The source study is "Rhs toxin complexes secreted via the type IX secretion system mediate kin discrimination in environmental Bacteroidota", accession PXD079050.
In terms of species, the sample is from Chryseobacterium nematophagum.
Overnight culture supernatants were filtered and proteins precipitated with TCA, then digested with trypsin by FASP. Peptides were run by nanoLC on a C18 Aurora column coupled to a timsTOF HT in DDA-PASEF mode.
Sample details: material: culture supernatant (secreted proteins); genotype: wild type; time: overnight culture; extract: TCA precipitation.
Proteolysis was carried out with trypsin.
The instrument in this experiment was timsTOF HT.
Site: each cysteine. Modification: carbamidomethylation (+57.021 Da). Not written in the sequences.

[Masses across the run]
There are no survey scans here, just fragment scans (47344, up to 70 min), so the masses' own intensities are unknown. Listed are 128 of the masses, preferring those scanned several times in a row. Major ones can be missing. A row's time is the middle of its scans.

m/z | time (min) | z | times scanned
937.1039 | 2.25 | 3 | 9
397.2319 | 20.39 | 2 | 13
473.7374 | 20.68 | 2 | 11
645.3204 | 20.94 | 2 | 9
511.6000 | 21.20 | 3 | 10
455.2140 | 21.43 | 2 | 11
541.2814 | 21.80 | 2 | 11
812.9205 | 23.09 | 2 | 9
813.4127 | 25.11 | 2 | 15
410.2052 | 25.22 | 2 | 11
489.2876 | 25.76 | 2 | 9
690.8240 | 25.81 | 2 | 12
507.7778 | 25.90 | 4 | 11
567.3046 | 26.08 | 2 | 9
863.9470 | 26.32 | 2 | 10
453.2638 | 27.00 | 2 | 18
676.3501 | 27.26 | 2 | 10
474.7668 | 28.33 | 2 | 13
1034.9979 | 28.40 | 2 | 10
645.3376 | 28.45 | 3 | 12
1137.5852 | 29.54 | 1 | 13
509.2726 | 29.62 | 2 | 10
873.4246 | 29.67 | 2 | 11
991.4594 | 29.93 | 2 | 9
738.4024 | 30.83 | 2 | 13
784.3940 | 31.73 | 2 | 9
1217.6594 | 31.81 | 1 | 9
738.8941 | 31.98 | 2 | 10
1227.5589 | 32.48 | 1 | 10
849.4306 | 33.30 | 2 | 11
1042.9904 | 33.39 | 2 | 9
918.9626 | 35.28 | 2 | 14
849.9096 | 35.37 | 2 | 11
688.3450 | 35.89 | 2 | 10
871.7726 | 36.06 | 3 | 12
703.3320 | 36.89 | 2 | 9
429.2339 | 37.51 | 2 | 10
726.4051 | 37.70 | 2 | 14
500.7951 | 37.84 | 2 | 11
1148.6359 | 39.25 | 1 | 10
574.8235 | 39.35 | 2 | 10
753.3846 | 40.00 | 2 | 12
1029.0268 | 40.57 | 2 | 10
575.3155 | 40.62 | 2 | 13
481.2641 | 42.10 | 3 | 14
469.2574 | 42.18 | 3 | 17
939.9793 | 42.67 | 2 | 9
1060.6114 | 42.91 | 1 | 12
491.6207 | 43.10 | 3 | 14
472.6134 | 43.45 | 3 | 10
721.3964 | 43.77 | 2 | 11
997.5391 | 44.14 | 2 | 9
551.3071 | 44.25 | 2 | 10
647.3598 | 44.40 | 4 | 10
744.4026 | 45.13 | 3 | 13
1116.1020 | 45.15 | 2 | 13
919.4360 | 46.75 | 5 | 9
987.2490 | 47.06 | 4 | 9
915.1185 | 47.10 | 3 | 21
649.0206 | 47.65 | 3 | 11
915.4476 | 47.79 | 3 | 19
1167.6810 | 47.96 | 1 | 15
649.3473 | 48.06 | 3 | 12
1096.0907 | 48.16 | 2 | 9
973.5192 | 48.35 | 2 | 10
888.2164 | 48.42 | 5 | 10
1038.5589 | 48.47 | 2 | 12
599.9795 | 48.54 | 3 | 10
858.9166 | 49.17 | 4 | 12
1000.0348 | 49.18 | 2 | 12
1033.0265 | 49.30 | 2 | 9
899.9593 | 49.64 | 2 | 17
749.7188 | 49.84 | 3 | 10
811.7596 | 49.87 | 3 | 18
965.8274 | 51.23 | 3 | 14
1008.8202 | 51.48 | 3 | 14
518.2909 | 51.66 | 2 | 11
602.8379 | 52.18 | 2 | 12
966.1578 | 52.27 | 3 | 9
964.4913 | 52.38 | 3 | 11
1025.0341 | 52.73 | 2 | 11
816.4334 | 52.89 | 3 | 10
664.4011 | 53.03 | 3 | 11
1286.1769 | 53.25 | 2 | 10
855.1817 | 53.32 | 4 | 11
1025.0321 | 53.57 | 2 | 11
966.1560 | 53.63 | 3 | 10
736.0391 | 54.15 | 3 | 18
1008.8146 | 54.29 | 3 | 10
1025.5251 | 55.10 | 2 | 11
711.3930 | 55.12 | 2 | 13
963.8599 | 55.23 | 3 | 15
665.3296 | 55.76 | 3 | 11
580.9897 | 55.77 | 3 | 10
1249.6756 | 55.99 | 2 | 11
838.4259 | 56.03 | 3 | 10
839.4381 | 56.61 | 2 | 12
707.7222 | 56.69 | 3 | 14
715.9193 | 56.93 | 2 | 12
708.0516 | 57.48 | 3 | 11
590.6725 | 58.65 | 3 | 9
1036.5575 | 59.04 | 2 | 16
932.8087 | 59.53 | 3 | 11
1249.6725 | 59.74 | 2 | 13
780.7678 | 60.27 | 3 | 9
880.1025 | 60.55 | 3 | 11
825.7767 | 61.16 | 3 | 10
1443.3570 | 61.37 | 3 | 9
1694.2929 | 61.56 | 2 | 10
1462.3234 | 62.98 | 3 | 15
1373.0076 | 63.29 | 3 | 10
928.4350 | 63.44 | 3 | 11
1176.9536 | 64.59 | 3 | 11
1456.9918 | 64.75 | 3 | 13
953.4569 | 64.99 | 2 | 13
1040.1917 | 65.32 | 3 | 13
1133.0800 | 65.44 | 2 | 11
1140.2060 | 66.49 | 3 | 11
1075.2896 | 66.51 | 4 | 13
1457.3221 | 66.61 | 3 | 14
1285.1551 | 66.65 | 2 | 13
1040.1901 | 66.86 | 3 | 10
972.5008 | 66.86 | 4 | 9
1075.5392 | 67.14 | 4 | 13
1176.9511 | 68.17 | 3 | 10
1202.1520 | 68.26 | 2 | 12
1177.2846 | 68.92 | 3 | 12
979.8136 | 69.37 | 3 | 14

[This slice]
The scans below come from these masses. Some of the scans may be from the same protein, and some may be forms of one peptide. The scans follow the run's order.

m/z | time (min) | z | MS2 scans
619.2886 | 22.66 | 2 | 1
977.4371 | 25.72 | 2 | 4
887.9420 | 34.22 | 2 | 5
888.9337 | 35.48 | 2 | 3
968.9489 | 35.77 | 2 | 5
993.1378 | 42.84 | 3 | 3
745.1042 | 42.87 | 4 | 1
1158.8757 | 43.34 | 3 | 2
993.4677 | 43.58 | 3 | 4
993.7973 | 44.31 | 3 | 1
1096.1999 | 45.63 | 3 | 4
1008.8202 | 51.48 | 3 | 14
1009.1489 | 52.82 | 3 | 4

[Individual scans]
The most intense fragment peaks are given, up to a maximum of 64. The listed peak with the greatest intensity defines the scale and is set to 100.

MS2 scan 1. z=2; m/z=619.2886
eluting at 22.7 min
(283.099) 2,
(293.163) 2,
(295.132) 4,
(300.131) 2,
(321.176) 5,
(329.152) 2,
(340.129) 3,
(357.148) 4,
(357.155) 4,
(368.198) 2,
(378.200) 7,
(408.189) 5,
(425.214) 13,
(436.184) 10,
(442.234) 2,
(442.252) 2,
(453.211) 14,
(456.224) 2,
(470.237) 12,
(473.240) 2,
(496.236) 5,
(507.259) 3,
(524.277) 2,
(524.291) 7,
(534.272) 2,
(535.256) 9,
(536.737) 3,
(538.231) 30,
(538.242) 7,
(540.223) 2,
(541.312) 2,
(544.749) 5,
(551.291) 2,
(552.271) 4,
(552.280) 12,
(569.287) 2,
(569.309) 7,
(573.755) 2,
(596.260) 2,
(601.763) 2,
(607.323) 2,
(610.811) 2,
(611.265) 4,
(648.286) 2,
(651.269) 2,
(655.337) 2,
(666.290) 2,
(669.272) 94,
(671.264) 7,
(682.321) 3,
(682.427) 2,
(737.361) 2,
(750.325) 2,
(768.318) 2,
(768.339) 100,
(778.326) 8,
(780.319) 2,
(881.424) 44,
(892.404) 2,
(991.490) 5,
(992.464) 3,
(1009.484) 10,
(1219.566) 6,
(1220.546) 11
Peptide candidates:
1. GGNQLVMCGSSK, probability 99%
Source protein: Fibrobacter succinogenes major paralogous domain-containing protein (D1632_03365, A0A3M7LE72)
Peak annotations: 300.13 internal-GNQ | 321.18 y3 | 340.13 b4-NH3 | 357.16 b4 | 378.20 y4 | 453.21 b5-NH3 | 470.24 b5 | 496.24 y9-H2O(2+) | 538.23 y5 | 541.31 a6 | 551.29 b6-H2O | 552.28 b6-NH3 | 569.31 b6 | 669.27 y6 | 750.33 y7-H2O | 768.34 y7 | 881.42 y8 | 992.46 y9-NH3 | 1009.48 y9

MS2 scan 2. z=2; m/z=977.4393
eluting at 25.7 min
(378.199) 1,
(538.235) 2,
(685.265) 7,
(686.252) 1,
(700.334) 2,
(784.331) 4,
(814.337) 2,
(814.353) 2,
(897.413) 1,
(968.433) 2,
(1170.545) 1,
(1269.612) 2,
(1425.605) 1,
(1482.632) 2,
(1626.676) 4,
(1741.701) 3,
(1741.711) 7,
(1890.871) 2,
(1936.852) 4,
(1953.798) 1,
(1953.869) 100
Peptide candidates:
1. IVDGSGGGGGGNQ(deam)LVM(ox)CGSSK, probability 55%
2. IVDGSGGGGGGN(deam)QLVM(ox)CGSSK, probability 40%
Localization is not certain.
Source protein: Fibrobacter succinogenes major paralogous domain-containing protein (D1632_03365, A0A3M7LE72)
Peak annotations for the first candidate: 378.20 y4 | 538.24 y5 | 685.27 y6 | 700.33 b9 | 784.33 y7 | 814.35 b11 | 897.41 y8 | 968.43 parent-H2O(2+) | 1170.55 b14 | 1269.61 b15 | 1425.61 y15 | 1482.63 y16 | 1626.68 y18 | 1741.71 y19 | 1953.87 parent

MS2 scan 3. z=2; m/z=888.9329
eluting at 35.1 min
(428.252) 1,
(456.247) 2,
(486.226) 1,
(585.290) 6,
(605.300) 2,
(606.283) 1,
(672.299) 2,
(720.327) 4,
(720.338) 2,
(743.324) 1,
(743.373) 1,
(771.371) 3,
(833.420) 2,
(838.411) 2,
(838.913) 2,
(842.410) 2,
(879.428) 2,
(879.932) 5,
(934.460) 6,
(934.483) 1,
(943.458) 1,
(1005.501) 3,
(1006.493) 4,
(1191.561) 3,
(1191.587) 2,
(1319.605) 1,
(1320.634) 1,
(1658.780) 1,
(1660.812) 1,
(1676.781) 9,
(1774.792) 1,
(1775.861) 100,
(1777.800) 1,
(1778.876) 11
Peptide candidates:
1. VPTSAEWATLN(deam)TNNTR with an M+1 precursor, probability 45%
2. VPTSAEWATLNTNN(deam)TR with an M+1 precursor, probability 35%
3. none of these, probability 20%
Source protein: Fibrobacter succinogenes major paralogous domain-containing protein (D1632_03365, A0A3M7LE72), if the peptide is right
Peak annotations for the first candidate: 428.25 a5 | 456.25 b5 | 486.23 internal-PTSAE | 585.29 b6 | 605.30 y5 | 672.30 internal-PTSAEW | 720.33 y6 | 743.37 a7 | 771.37 b7 | 833.42 y7 | 838.91 y15(2+) | 842.41 b8 | 879.43 parent-H2O(2+) | 879.93 parent-NH3(2+) | 934.46 y8 | 943.46 b9 | 1005.50 y9 | 1191.59 y10 | 1320.63 y11 | 1658.78 y15-H2O | 1676.78 y15 | 1775.86 parent

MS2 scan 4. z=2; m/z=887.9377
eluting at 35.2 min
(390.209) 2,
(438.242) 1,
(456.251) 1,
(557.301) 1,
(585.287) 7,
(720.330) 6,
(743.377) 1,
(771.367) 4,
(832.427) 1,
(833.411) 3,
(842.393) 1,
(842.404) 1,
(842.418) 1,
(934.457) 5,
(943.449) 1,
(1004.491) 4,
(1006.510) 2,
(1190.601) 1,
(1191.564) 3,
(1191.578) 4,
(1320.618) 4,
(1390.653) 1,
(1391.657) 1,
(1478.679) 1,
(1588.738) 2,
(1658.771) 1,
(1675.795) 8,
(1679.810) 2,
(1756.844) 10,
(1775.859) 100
Peptide candidates:
1. VPTSAEWATLNTNNTR, probability 99%
Source protein: Fibrobacter succinogenes major paralogous domain-containing protein (D1632_03365, A0A3M7LE72)
Peak annotations: 390.21 y3 | 585.29 b6 | 771.37 b7 | 832.43 y7 | 842.40 b8 | 943.45 b9 | 1190.60 y10 | 1658.77 y15-NH3 | 1675.80 y15

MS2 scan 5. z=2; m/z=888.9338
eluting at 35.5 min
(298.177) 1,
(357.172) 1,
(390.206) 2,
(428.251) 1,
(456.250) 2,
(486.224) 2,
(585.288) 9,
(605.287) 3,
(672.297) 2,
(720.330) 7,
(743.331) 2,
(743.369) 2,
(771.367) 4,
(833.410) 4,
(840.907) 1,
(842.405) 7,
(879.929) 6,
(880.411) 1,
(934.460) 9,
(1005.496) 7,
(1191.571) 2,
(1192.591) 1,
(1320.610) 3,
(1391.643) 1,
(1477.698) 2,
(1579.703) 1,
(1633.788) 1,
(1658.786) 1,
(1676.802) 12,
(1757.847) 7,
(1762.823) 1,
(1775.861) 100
Peptide candidates:
1. VPTSAEWATLNTN(deam)NTR with an M+1 precursor, probability 40%
2. VPTSAEWATLN(deam)TNNTR with an M+1 precursor, probability 25%
3. none of these, probability 35%
Source protein: Fibrobacter succinogenes major paralogous domain-containing protein (D1632_03365, A0A3M7LE72), if the peptide is right
Peak annotations for the first candidate: 298.18 b3 | 390.21 y3 | 428.25 a5 | 456.25 b5 | 585.29 b6 | 672.30 internal-PTSAEW | 720.33 y6 | 743.37 a7 | 771.37 b7 | 833.41 y7 | 842.41 b8 | 879.93 parent-NH3(2+) | 934.46 y8 | 1005.50 y9 | 1191.57 y10 | 1320.61 y11 | 1391.64 y12 | 1579.70 y14 | 1658.79 y15-H2O | 1676.80 y15 | 1775.86 parent

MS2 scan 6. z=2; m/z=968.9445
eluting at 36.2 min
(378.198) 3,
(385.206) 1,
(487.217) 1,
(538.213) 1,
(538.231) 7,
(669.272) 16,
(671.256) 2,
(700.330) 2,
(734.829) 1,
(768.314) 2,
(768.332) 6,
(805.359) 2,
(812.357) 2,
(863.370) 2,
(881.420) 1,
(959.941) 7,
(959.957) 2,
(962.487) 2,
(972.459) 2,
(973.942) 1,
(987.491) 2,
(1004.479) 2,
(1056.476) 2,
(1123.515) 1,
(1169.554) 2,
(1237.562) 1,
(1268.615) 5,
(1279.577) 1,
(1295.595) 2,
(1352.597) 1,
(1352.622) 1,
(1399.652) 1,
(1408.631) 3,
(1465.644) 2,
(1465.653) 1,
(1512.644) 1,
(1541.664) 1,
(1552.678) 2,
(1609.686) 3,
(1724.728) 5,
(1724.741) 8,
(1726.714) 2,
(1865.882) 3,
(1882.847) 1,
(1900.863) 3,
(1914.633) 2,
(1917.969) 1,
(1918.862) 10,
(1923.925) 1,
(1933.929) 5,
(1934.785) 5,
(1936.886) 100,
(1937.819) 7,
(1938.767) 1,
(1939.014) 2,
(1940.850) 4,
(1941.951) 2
Compared with scan 1, this peptide measures about 699.31 Da heavier. The peaks in common include scan 1's y4, y5, y6, y7 and y8. Shifted by that mass: scan 1's b4 to 1056.48 (b13 here), b5 to 1169.55 (b14 here), b6 to 1268.62 (b15 here).
Peptide candidates:
1. IVDGSGGGGGGNQLVMCGSSK, probability 99%
Source protein: Fibrobacter succinogenes major paralogous domain-containing protein (D1632_03365, A0A3M7LE72)
Peak annotations: 378.20 y4 | 385.21 b4 | 538.23 y5 | 669.27 y6 | 700.33 b9 | 768.33 y7 | 805.36 y18(2+) | 881.42 y8 | 959.94 parent-H2O(2+) | 1056.48 b13 | 1123.52 y10 | 1169.55 b14 | 1237.56 y12 | 1268.62 b15 | 1399.65 b16 | 1408.63 y15 | 1465.65 y16 | 1541.66 b17-H2O | 1552.68 y17 | 1609.69 y18 | 1724.73 y19 | 1936.89 parent

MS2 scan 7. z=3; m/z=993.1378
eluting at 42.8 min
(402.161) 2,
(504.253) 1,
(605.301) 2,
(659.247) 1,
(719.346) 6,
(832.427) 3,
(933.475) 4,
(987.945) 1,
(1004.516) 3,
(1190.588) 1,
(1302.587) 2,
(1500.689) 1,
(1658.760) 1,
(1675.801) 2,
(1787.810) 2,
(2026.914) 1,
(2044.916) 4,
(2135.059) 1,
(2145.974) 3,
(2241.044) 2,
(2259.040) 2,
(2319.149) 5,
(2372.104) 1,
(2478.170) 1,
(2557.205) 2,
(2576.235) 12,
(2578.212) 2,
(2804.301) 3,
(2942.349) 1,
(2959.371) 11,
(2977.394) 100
Compared with scan 4, the neutral mass is about 1202.53 Da heavier. The peaks in common include that scan's y7, y10 and y15. Moved by the same mass: scan 4's b6 to 1787.81 (b17 here), b8 to 2044.92 (b19 here), b9 to 2145.97 (b20 here).
Peptide candidates:
1. TANDPCPSGFRVPTSAEWATLNTNNTR, probability 99%
Source protein: Fibrobacter succinogenes major paralogous domain-containing protein (D1632_03365, A0A3M7LE72)
Peak annotations: 402.16 b4 | 504.25 y4 | 605.30 y5 | 659.25 b6 | 719.35 y6 | 832.43 y7 | 933.48 y8 | 1004.52 y9 | 1190.59 y10 | 1302.59 b12 | 1500.69 b14 | 1658.76 b16 | 1675.80 y15 | 1787.81 b17 | 2026.91 b19-H2O | 2044.92 b19 | 2135.06 y19 | 2145.97 b20 | 2241.04 b21-H2O | 2259.04 b21 | 2319.15 y21 | 2576.24 y23 | 2977.39 parent

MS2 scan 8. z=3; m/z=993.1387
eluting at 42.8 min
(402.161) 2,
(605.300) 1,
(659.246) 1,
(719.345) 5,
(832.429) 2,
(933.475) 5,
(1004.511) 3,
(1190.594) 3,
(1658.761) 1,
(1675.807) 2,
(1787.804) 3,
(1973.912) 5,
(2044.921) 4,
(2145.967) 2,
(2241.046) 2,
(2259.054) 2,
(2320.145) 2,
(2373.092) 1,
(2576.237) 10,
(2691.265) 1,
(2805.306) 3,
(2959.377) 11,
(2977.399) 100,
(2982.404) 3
The same precursor as scan 7 and at about the same time. Shared peaks include scan 7's y5, y6, y7, y8, y9, y10, y15 and y23.
Peptide candidates:
1. TANDPCPSGFRVPTSAEWATLNTNNTR, probability 90%
Source protein: Fibrobacter succinogenes major paralogous domain-containing protein (D1632_03365, A0A3M7LE72)
Peak annotations: 402.16 b4 | 605.30 y5 | 659.25 b6 | 719.35 y6 | 832.43 y7 | 933.48 y8 | 1004.51 y9 | 1190.59 y10 | 1658.76 b16 | 1675.81 y15 | 1787.80 b17 | 2044.92 b19 | 2145.97 b20 | 2241.05 b21-H2O | 2259.05 b21 | 2373.09 b22 | 2576.24 y23 | 2691.27 y24 | 2805.31 y25 | 2977.40 parent

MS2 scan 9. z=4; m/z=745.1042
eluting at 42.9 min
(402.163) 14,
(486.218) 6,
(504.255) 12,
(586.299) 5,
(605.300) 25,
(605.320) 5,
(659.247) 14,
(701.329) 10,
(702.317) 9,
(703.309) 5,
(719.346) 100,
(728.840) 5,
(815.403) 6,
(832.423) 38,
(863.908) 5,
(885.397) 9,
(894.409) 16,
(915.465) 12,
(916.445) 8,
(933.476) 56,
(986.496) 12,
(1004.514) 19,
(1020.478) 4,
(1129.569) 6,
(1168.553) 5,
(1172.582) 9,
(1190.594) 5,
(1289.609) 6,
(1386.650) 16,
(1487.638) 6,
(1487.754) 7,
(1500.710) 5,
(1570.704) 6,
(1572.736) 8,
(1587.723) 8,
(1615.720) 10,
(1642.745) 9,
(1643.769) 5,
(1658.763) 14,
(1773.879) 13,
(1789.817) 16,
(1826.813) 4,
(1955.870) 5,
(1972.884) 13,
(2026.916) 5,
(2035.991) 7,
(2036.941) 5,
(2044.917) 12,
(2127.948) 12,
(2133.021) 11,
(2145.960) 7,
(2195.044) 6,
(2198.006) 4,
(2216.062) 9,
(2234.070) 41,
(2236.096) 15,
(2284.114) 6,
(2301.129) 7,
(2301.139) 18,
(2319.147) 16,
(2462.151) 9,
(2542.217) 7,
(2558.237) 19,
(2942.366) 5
The same neutral mass as scan 7, in a different charge state and at about the same time. Shared peaks include scan 7's y4, y5, y6, y7, y8, y9, y10 and y21.
Peptide candidates:
1. TANDPCPSGFRVPTSAEWATLNTNNTR, probability 90%
Source protein: Fibrobacter succinogenes major paralogous domain-containing protein (D1632_03365, A0A3M7LE72)
Peak annotations: 402.16 b4 | 486.22 internal-PTSAE | 504.26 y4 | 605.30 y5 | 659.25 b6 | 701.33 y6-H2O | 702.32 y6-NH3 | 719.35 y6 | 815.40 y7-NH3 | 832.42 y7 | 885.40 b17-H2O(2+) | 894.41 b17(2+) | 915.47 y8-H2O | 916.45 y8-NH3 | 933.48 y8 | 986.50 y9-H2O | 1004.51 y9 | 1172.58 y10-H2O | 1190.59 y10 | 1500.71 b14 | 1570.70 b15-NH3 | 1587.72 b15 | 1658.76 b16 | 1955.87 b18-H2O | 2026.92 b19-H2O | 2044.92 b19 | 2127.95 b20-H2O | 2145.96 b20 | 2301.14 y21-H2O | 2319.15 y21 | 2462.15 y22-NH3 | 2558.24 y23-H2O

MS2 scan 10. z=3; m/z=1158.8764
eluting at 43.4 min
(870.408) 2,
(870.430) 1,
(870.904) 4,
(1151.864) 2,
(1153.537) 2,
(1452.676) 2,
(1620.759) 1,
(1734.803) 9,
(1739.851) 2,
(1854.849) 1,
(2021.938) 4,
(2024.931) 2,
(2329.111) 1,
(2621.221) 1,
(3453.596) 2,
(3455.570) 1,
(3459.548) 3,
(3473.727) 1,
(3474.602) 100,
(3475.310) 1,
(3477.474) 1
Peptide candidates:
1. AWMTHNLGADINQPANPPTQATTGNYYQWGR with an M+1 precursor, probability 25%
2. AWMTHNLGADINQPANPPTQATTGNYYQ(deam)WGR, probability 10%
3. AWMTHNLGADINQPANPPTQ(deam)ATTGNYYQWGR, probability 10%
4. AWMTHNLGADINQPANPPTQATTGN(deam)YYQWGR, probability 10%
5. none of these, probability 45%
Source protein: Fibrobacter succinogenes major paralogous domain-containing protein (D1632_03365, A0A3M7LE72), if the peptide is right
Peak annotations for the first candidate: 870.41 y15(2+) | 870.90 y15(2+)+i | 1452.68 b13 | 1620.76 b15 | 1734.80 b16 | 2021.94 y18

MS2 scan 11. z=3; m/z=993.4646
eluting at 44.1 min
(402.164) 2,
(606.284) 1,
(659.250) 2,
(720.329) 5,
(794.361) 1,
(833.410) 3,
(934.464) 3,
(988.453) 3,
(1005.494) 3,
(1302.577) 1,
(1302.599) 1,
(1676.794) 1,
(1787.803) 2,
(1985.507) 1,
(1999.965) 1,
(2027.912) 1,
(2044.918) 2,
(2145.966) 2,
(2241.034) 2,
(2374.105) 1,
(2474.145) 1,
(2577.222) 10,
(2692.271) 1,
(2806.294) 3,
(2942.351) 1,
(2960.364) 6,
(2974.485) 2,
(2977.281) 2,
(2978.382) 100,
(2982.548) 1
Peptide candidates:
1. TANDPCPSGFRVPTSAEWATLNTNN(deam)TR, probability 50%
2. TANDPCPSGFRVPTSAEWATLNTN(deam)NTR, probability 45%
Localization is not certain.
Source protein: Fibrobacter succinogenes major paralogous domain-containing protein (D1632_03365, A0A3M7LE72)
Peak annotations for the first candidate: 402.16 b4 | 606.28 y5 | 659.25 b6 | 720.33 y6 | 794.36 b15(2+) | 833.41 y7 | 934.46 y8 | 1005.49 y9 | 1302.60 b12 | 1676.79 y15 | 1787.80 b17 | 2027.91 b19-NH3 | 2044.92 b19 | 2145.97 b20 | 2241.03 b21-H2O | 2474.15 b23 | 2577.22 y23 | 2692.27 y24 | 2806.29 y25 | 2978.38 parent

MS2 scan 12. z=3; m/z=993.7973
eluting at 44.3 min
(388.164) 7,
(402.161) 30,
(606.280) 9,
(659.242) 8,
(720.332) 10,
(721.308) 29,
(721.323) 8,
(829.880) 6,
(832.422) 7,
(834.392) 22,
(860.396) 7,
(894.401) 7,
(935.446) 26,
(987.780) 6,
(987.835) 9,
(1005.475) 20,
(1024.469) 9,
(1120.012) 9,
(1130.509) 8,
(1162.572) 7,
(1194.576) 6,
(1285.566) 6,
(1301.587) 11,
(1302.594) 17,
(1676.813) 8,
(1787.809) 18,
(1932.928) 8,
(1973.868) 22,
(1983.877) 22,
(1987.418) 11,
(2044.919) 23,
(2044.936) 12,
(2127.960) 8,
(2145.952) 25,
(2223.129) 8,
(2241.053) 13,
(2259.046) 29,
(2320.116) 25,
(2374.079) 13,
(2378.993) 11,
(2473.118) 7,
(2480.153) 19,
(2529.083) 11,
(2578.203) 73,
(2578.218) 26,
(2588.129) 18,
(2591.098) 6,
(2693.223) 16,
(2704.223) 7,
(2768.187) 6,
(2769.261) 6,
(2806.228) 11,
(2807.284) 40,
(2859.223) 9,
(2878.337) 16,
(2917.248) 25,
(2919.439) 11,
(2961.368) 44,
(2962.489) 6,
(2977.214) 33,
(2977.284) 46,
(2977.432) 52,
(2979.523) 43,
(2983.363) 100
Peptide candidates:
1. TANDPCPSGFRVPTSAEWATLN(deam)TN(deam)NTR, probability 30%
2. TANDPCPSGFRVPTSAEWATLN(deam)TNN(deam)TR, probability 30%
3. TANDPCPSGFRVPTSAEWATLN(deam)TNNTR(cit), probability 20%
4. TANDPCPSGFRVPTSAEWATLNTN(deam)NTR(cit), probability 10%
5. none of these, probability 10%
Localization is not certain.
Source protein: Fibrobacter succinogenes major paralogous domain-containing protein (D1632_03365, A0A3M7LE72)
Peak annotations for the first candidate: 402.16 b4 | 606.28 y5 | 659.24 b6 | 721.31 y6 | 829.88 b16(2+) | 834.39 y7 | 894.40 b17(2+) | 935.45 y8 | 987.78 parent-H2O(3+) | 1285.57 b12-NH3 | 1302.59 b12 | 1787.81 b17 | 1932.93 y17 | 1973.87 b18 | 2044.92 b19 | 2127.96 b20-H2O | 2145.95 b20 | 2241.05 b21-H2O | 2259.05 b21 | 2374.08 b22 | 2578.20 y23 | 2693.22 y24 | 2704.22 b25 | 2807.28 y25 | 2878.34 y26

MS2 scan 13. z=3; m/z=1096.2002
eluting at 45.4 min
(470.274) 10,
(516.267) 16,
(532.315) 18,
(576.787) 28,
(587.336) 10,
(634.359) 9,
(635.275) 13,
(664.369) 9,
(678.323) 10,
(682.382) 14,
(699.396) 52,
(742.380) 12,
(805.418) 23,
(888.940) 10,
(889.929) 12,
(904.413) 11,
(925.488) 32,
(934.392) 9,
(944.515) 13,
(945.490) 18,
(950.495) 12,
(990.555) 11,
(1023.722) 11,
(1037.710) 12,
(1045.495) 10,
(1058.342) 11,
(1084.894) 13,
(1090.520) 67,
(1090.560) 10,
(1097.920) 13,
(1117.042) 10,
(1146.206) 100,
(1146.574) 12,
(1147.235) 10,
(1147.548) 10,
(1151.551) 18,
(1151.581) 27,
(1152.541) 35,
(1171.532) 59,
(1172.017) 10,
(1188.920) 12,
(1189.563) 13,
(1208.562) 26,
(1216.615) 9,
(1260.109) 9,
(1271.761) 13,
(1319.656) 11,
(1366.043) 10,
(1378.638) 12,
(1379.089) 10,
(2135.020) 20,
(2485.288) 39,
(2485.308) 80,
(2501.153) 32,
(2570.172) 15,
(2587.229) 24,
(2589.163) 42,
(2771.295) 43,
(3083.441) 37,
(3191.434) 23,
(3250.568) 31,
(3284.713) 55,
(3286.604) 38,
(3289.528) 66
Peptide candidates: no peptide assigned

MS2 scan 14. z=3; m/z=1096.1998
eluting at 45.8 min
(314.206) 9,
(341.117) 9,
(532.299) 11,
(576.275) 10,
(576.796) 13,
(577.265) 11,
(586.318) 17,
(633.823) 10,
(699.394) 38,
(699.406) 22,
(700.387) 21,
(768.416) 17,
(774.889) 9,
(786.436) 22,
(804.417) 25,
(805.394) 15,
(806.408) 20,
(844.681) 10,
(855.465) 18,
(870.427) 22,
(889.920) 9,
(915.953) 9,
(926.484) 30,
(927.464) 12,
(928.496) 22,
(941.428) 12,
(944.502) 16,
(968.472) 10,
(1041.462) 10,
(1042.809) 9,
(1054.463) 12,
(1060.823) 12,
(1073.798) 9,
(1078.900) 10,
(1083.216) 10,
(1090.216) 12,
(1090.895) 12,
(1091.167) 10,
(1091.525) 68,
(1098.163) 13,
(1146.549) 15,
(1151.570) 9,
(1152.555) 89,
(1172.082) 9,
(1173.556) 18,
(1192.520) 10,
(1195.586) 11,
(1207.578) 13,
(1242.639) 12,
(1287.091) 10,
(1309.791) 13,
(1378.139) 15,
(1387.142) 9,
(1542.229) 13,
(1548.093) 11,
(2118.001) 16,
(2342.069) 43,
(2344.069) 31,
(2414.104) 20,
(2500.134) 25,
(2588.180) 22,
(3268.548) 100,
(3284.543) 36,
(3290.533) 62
Peptide candidates:
1. ISNSIAISSAPNSSAFIDASSNPSYN(deam)GTTNIGK, probability 75%
2. none of these, probability 25%
Source protein: Fibrobacter succinogenes major paralogous domain-containing protein (D1632_03365, A0A3M7LE72), if the peptide is right
Peak annotations: 532.30 y5 | 586.32 b6 | 699.41 b7 | 768.42 b8-H2O | 786.44 b8 | 805.39 y8 | 855.47 b9-H2O | 926.48 b10-H2O | 927.46 b10-NH3 | 944.50 b10 | 968.47 y9 | 1152.56 y11 | 1207.58 y24(2+) | 1242.64 b13 | 1378.14 y28-NH3(2+) | 2118.00 b22-NH3 | 2414.10 y24 | 2588.18 y26

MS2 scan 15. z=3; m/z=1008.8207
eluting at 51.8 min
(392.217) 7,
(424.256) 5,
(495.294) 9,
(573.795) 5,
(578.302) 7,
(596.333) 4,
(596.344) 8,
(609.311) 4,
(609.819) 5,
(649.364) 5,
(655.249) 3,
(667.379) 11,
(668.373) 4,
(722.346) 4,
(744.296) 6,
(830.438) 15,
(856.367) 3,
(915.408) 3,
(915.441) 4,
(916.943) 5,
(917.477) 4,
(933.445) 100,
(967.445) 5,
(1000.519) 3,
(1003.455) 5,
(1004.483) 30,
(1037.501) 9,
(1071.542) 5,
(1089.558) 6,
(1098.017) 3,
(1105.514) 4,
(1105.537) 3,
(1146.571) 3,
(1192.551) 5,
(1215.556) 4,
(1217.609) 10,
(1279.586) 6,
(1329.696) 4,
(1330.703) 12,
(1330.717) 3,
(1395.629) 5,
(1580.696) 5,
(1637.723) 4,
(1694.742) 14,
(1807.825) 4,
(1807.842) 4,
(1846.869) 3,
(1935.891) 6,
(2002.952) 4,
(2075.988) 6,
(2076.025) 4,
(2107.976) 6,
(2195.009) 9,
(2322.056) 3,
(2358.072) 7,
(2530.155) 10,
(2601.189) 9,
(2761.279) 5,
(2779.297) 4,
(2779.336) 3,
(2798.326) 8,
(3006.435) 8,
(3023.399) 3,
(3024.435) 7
Peptide candidates:
1. INPVATAYSTAGAIGGWDSSTAPNGSWSASK, probability 99%
Source protein: Fibrobacter succinogenes major paralogous domain-containing protein (D1632_03365, A0A3M7LE72)
Peak annotations: 392.22 y4 | 424.26 b4 | 495.29 b5 | 578.30 y5 | 596.34 b6 | 649.36 b7-H2O | 667.38 b7 | 722.35 y7 | 830.44 b8 | 915.44 y9-H2O | 917.48 b9 | 933.45 y9 | 1000.52 b10-H2O | 1004.48 y10 | 1071.54 b11-H2O | 1089.56 b11 | 1098.02 y23(2+) | 1105.54 y11 | 1146.57 b12 | 1192.55 y12 | 1217.61 b13 | 1279.59 y13 | 1330.70 b14 | 1580.70 y15 | 1637.72 y16 | 1694.74 y17 | 1807.83 y18 | 1935.89 y20 | 2002.95 b21-H2O | 2107.98 y22 | 2195.01 y23 | 2358.07 y24 | 2530.16 y26 | 2601.19 y27 | 2779.30 y29-H2O | 3024.44 parent

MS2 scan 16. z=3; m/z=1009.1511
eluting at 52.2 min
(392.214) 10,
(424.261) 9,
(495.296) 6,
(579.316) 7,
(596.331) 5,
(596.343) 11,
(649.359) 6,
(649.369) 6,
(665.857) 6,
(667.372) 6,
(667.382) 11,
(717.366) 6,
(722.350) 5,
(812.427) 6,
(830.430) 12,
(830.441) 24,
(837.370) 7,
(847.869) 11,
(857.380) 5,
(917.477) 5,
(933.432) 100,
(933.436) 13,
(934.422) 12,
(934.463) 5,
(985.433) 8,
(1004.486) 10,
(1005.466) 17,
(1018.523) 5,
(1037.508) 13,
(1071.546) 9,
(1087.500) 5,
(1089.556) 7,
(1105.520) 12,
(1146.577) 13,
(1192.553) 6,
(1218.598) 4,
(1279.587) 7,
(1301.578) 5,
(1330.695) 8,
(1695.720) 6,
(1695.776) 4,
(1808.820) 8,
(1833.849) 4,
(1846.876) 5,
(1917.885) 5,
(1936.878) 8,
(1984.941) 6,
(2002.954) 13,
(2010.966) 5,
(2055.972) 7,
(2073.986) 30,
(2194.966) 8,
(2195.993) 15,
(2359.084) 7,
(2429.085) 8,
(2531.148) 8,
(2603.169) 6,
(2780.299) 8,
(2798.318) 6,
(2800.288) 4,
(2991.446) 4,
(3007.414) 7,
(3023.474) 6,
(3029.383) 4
Peptide candidates: no confident match

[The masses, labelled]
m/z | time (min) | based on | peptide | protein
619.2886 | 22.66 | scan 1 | GGNQLVMCGSSK | Fibrobacter succinogenes major paralogous domain-containing protein (A0A3M7LE72)
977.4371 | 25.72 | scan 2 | IVDGSGGGGGGNQ(deam)LVM(ox)CGSSK (site uncertain) | Fibrobacter succinogenes major paralogous domain-containing protein (A0A3M7LE72)
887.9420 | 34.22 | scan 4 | VPTSAEWATLNTNNTR | Fibrobacter succinogenes major paralogous domain-containing protein (A0A3M7LE72)
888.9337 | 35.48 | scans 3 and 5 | VPTSAEWATLN(deam)TNNTR with an M+1 precursor (only a guess) | Fibrobacter succinogenes major paralogous domain-containing protein (A0A3M7LE72), if the peptide is right
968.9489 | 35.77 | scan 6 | IVDGSGGGGGGNQLVMCGSSK | Fibrobacter succinogenes major paralogous domain-containing protein (A0A3M7LE72)
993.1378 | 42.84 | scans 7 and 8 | TANDPCPSGFRVPTSAEWATLNTNNTR | Fibrobacter succinogenes major paralogous domain-containing protein (A0A3M7LE72)
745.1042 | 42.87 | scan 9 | TANDPCPSGFRVPTSAEWATLNTNNTR | Fibrobacter succinogenes major paralogous domain-containing protein (A0A3M7LE72)
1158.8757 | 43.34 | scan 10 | AWMTHNLGADINQPANPPTQATTGNYYQWGR with an M+1 precursor (only a guess) | Fibrobacter succinogenes major paralogous domain-containing protein (A0A3M7LE72), if the peptide is right
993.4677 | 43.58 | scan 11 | TANDPCPSGFRVPTSAEWATLNTNN(deam)TR (site uncertain) | Fibrobacter succinogenes major paralogous domain-containing protein (A0A3M7LE72)
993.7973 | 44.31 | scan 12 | TANDPCPSGFRVPTSAEWATLN(deam)TN(deam)NTR (site uncertain) | Fibrobacter succinogenes major paralogous domain-containing protein (A0A3M7LE72)
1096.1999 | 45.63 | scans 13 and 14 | ISNSIAISSAPNSSAFIDASSNPSYN(deam)GTTNIGK (uncertain) | Fibrobacter succinogenes major paralogous domain-containing protein (A0A3M7LE72), if the peptide is right
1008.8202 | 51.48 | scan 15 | INPVATAYSTAGAIGGWDSSTAPNGSWSASK | Fibrobacter succinogenes major paralogous domain-containing protein (A0A3M7LE72)
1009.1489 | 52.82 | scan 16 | unknown | -

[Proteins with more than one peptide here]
- Scans 1, 2, 4, 6, 7, 8, 9, 11, 12 and 15: 5 peptides of Fibrobacter succinogenes major paralogous domain-containing protein (D1632_03365, A0A3M7LE72). These scans cover residues 247-267 and 299-356 of its 454 residues. Scans 3, 5, 10 and 14 may belong here too.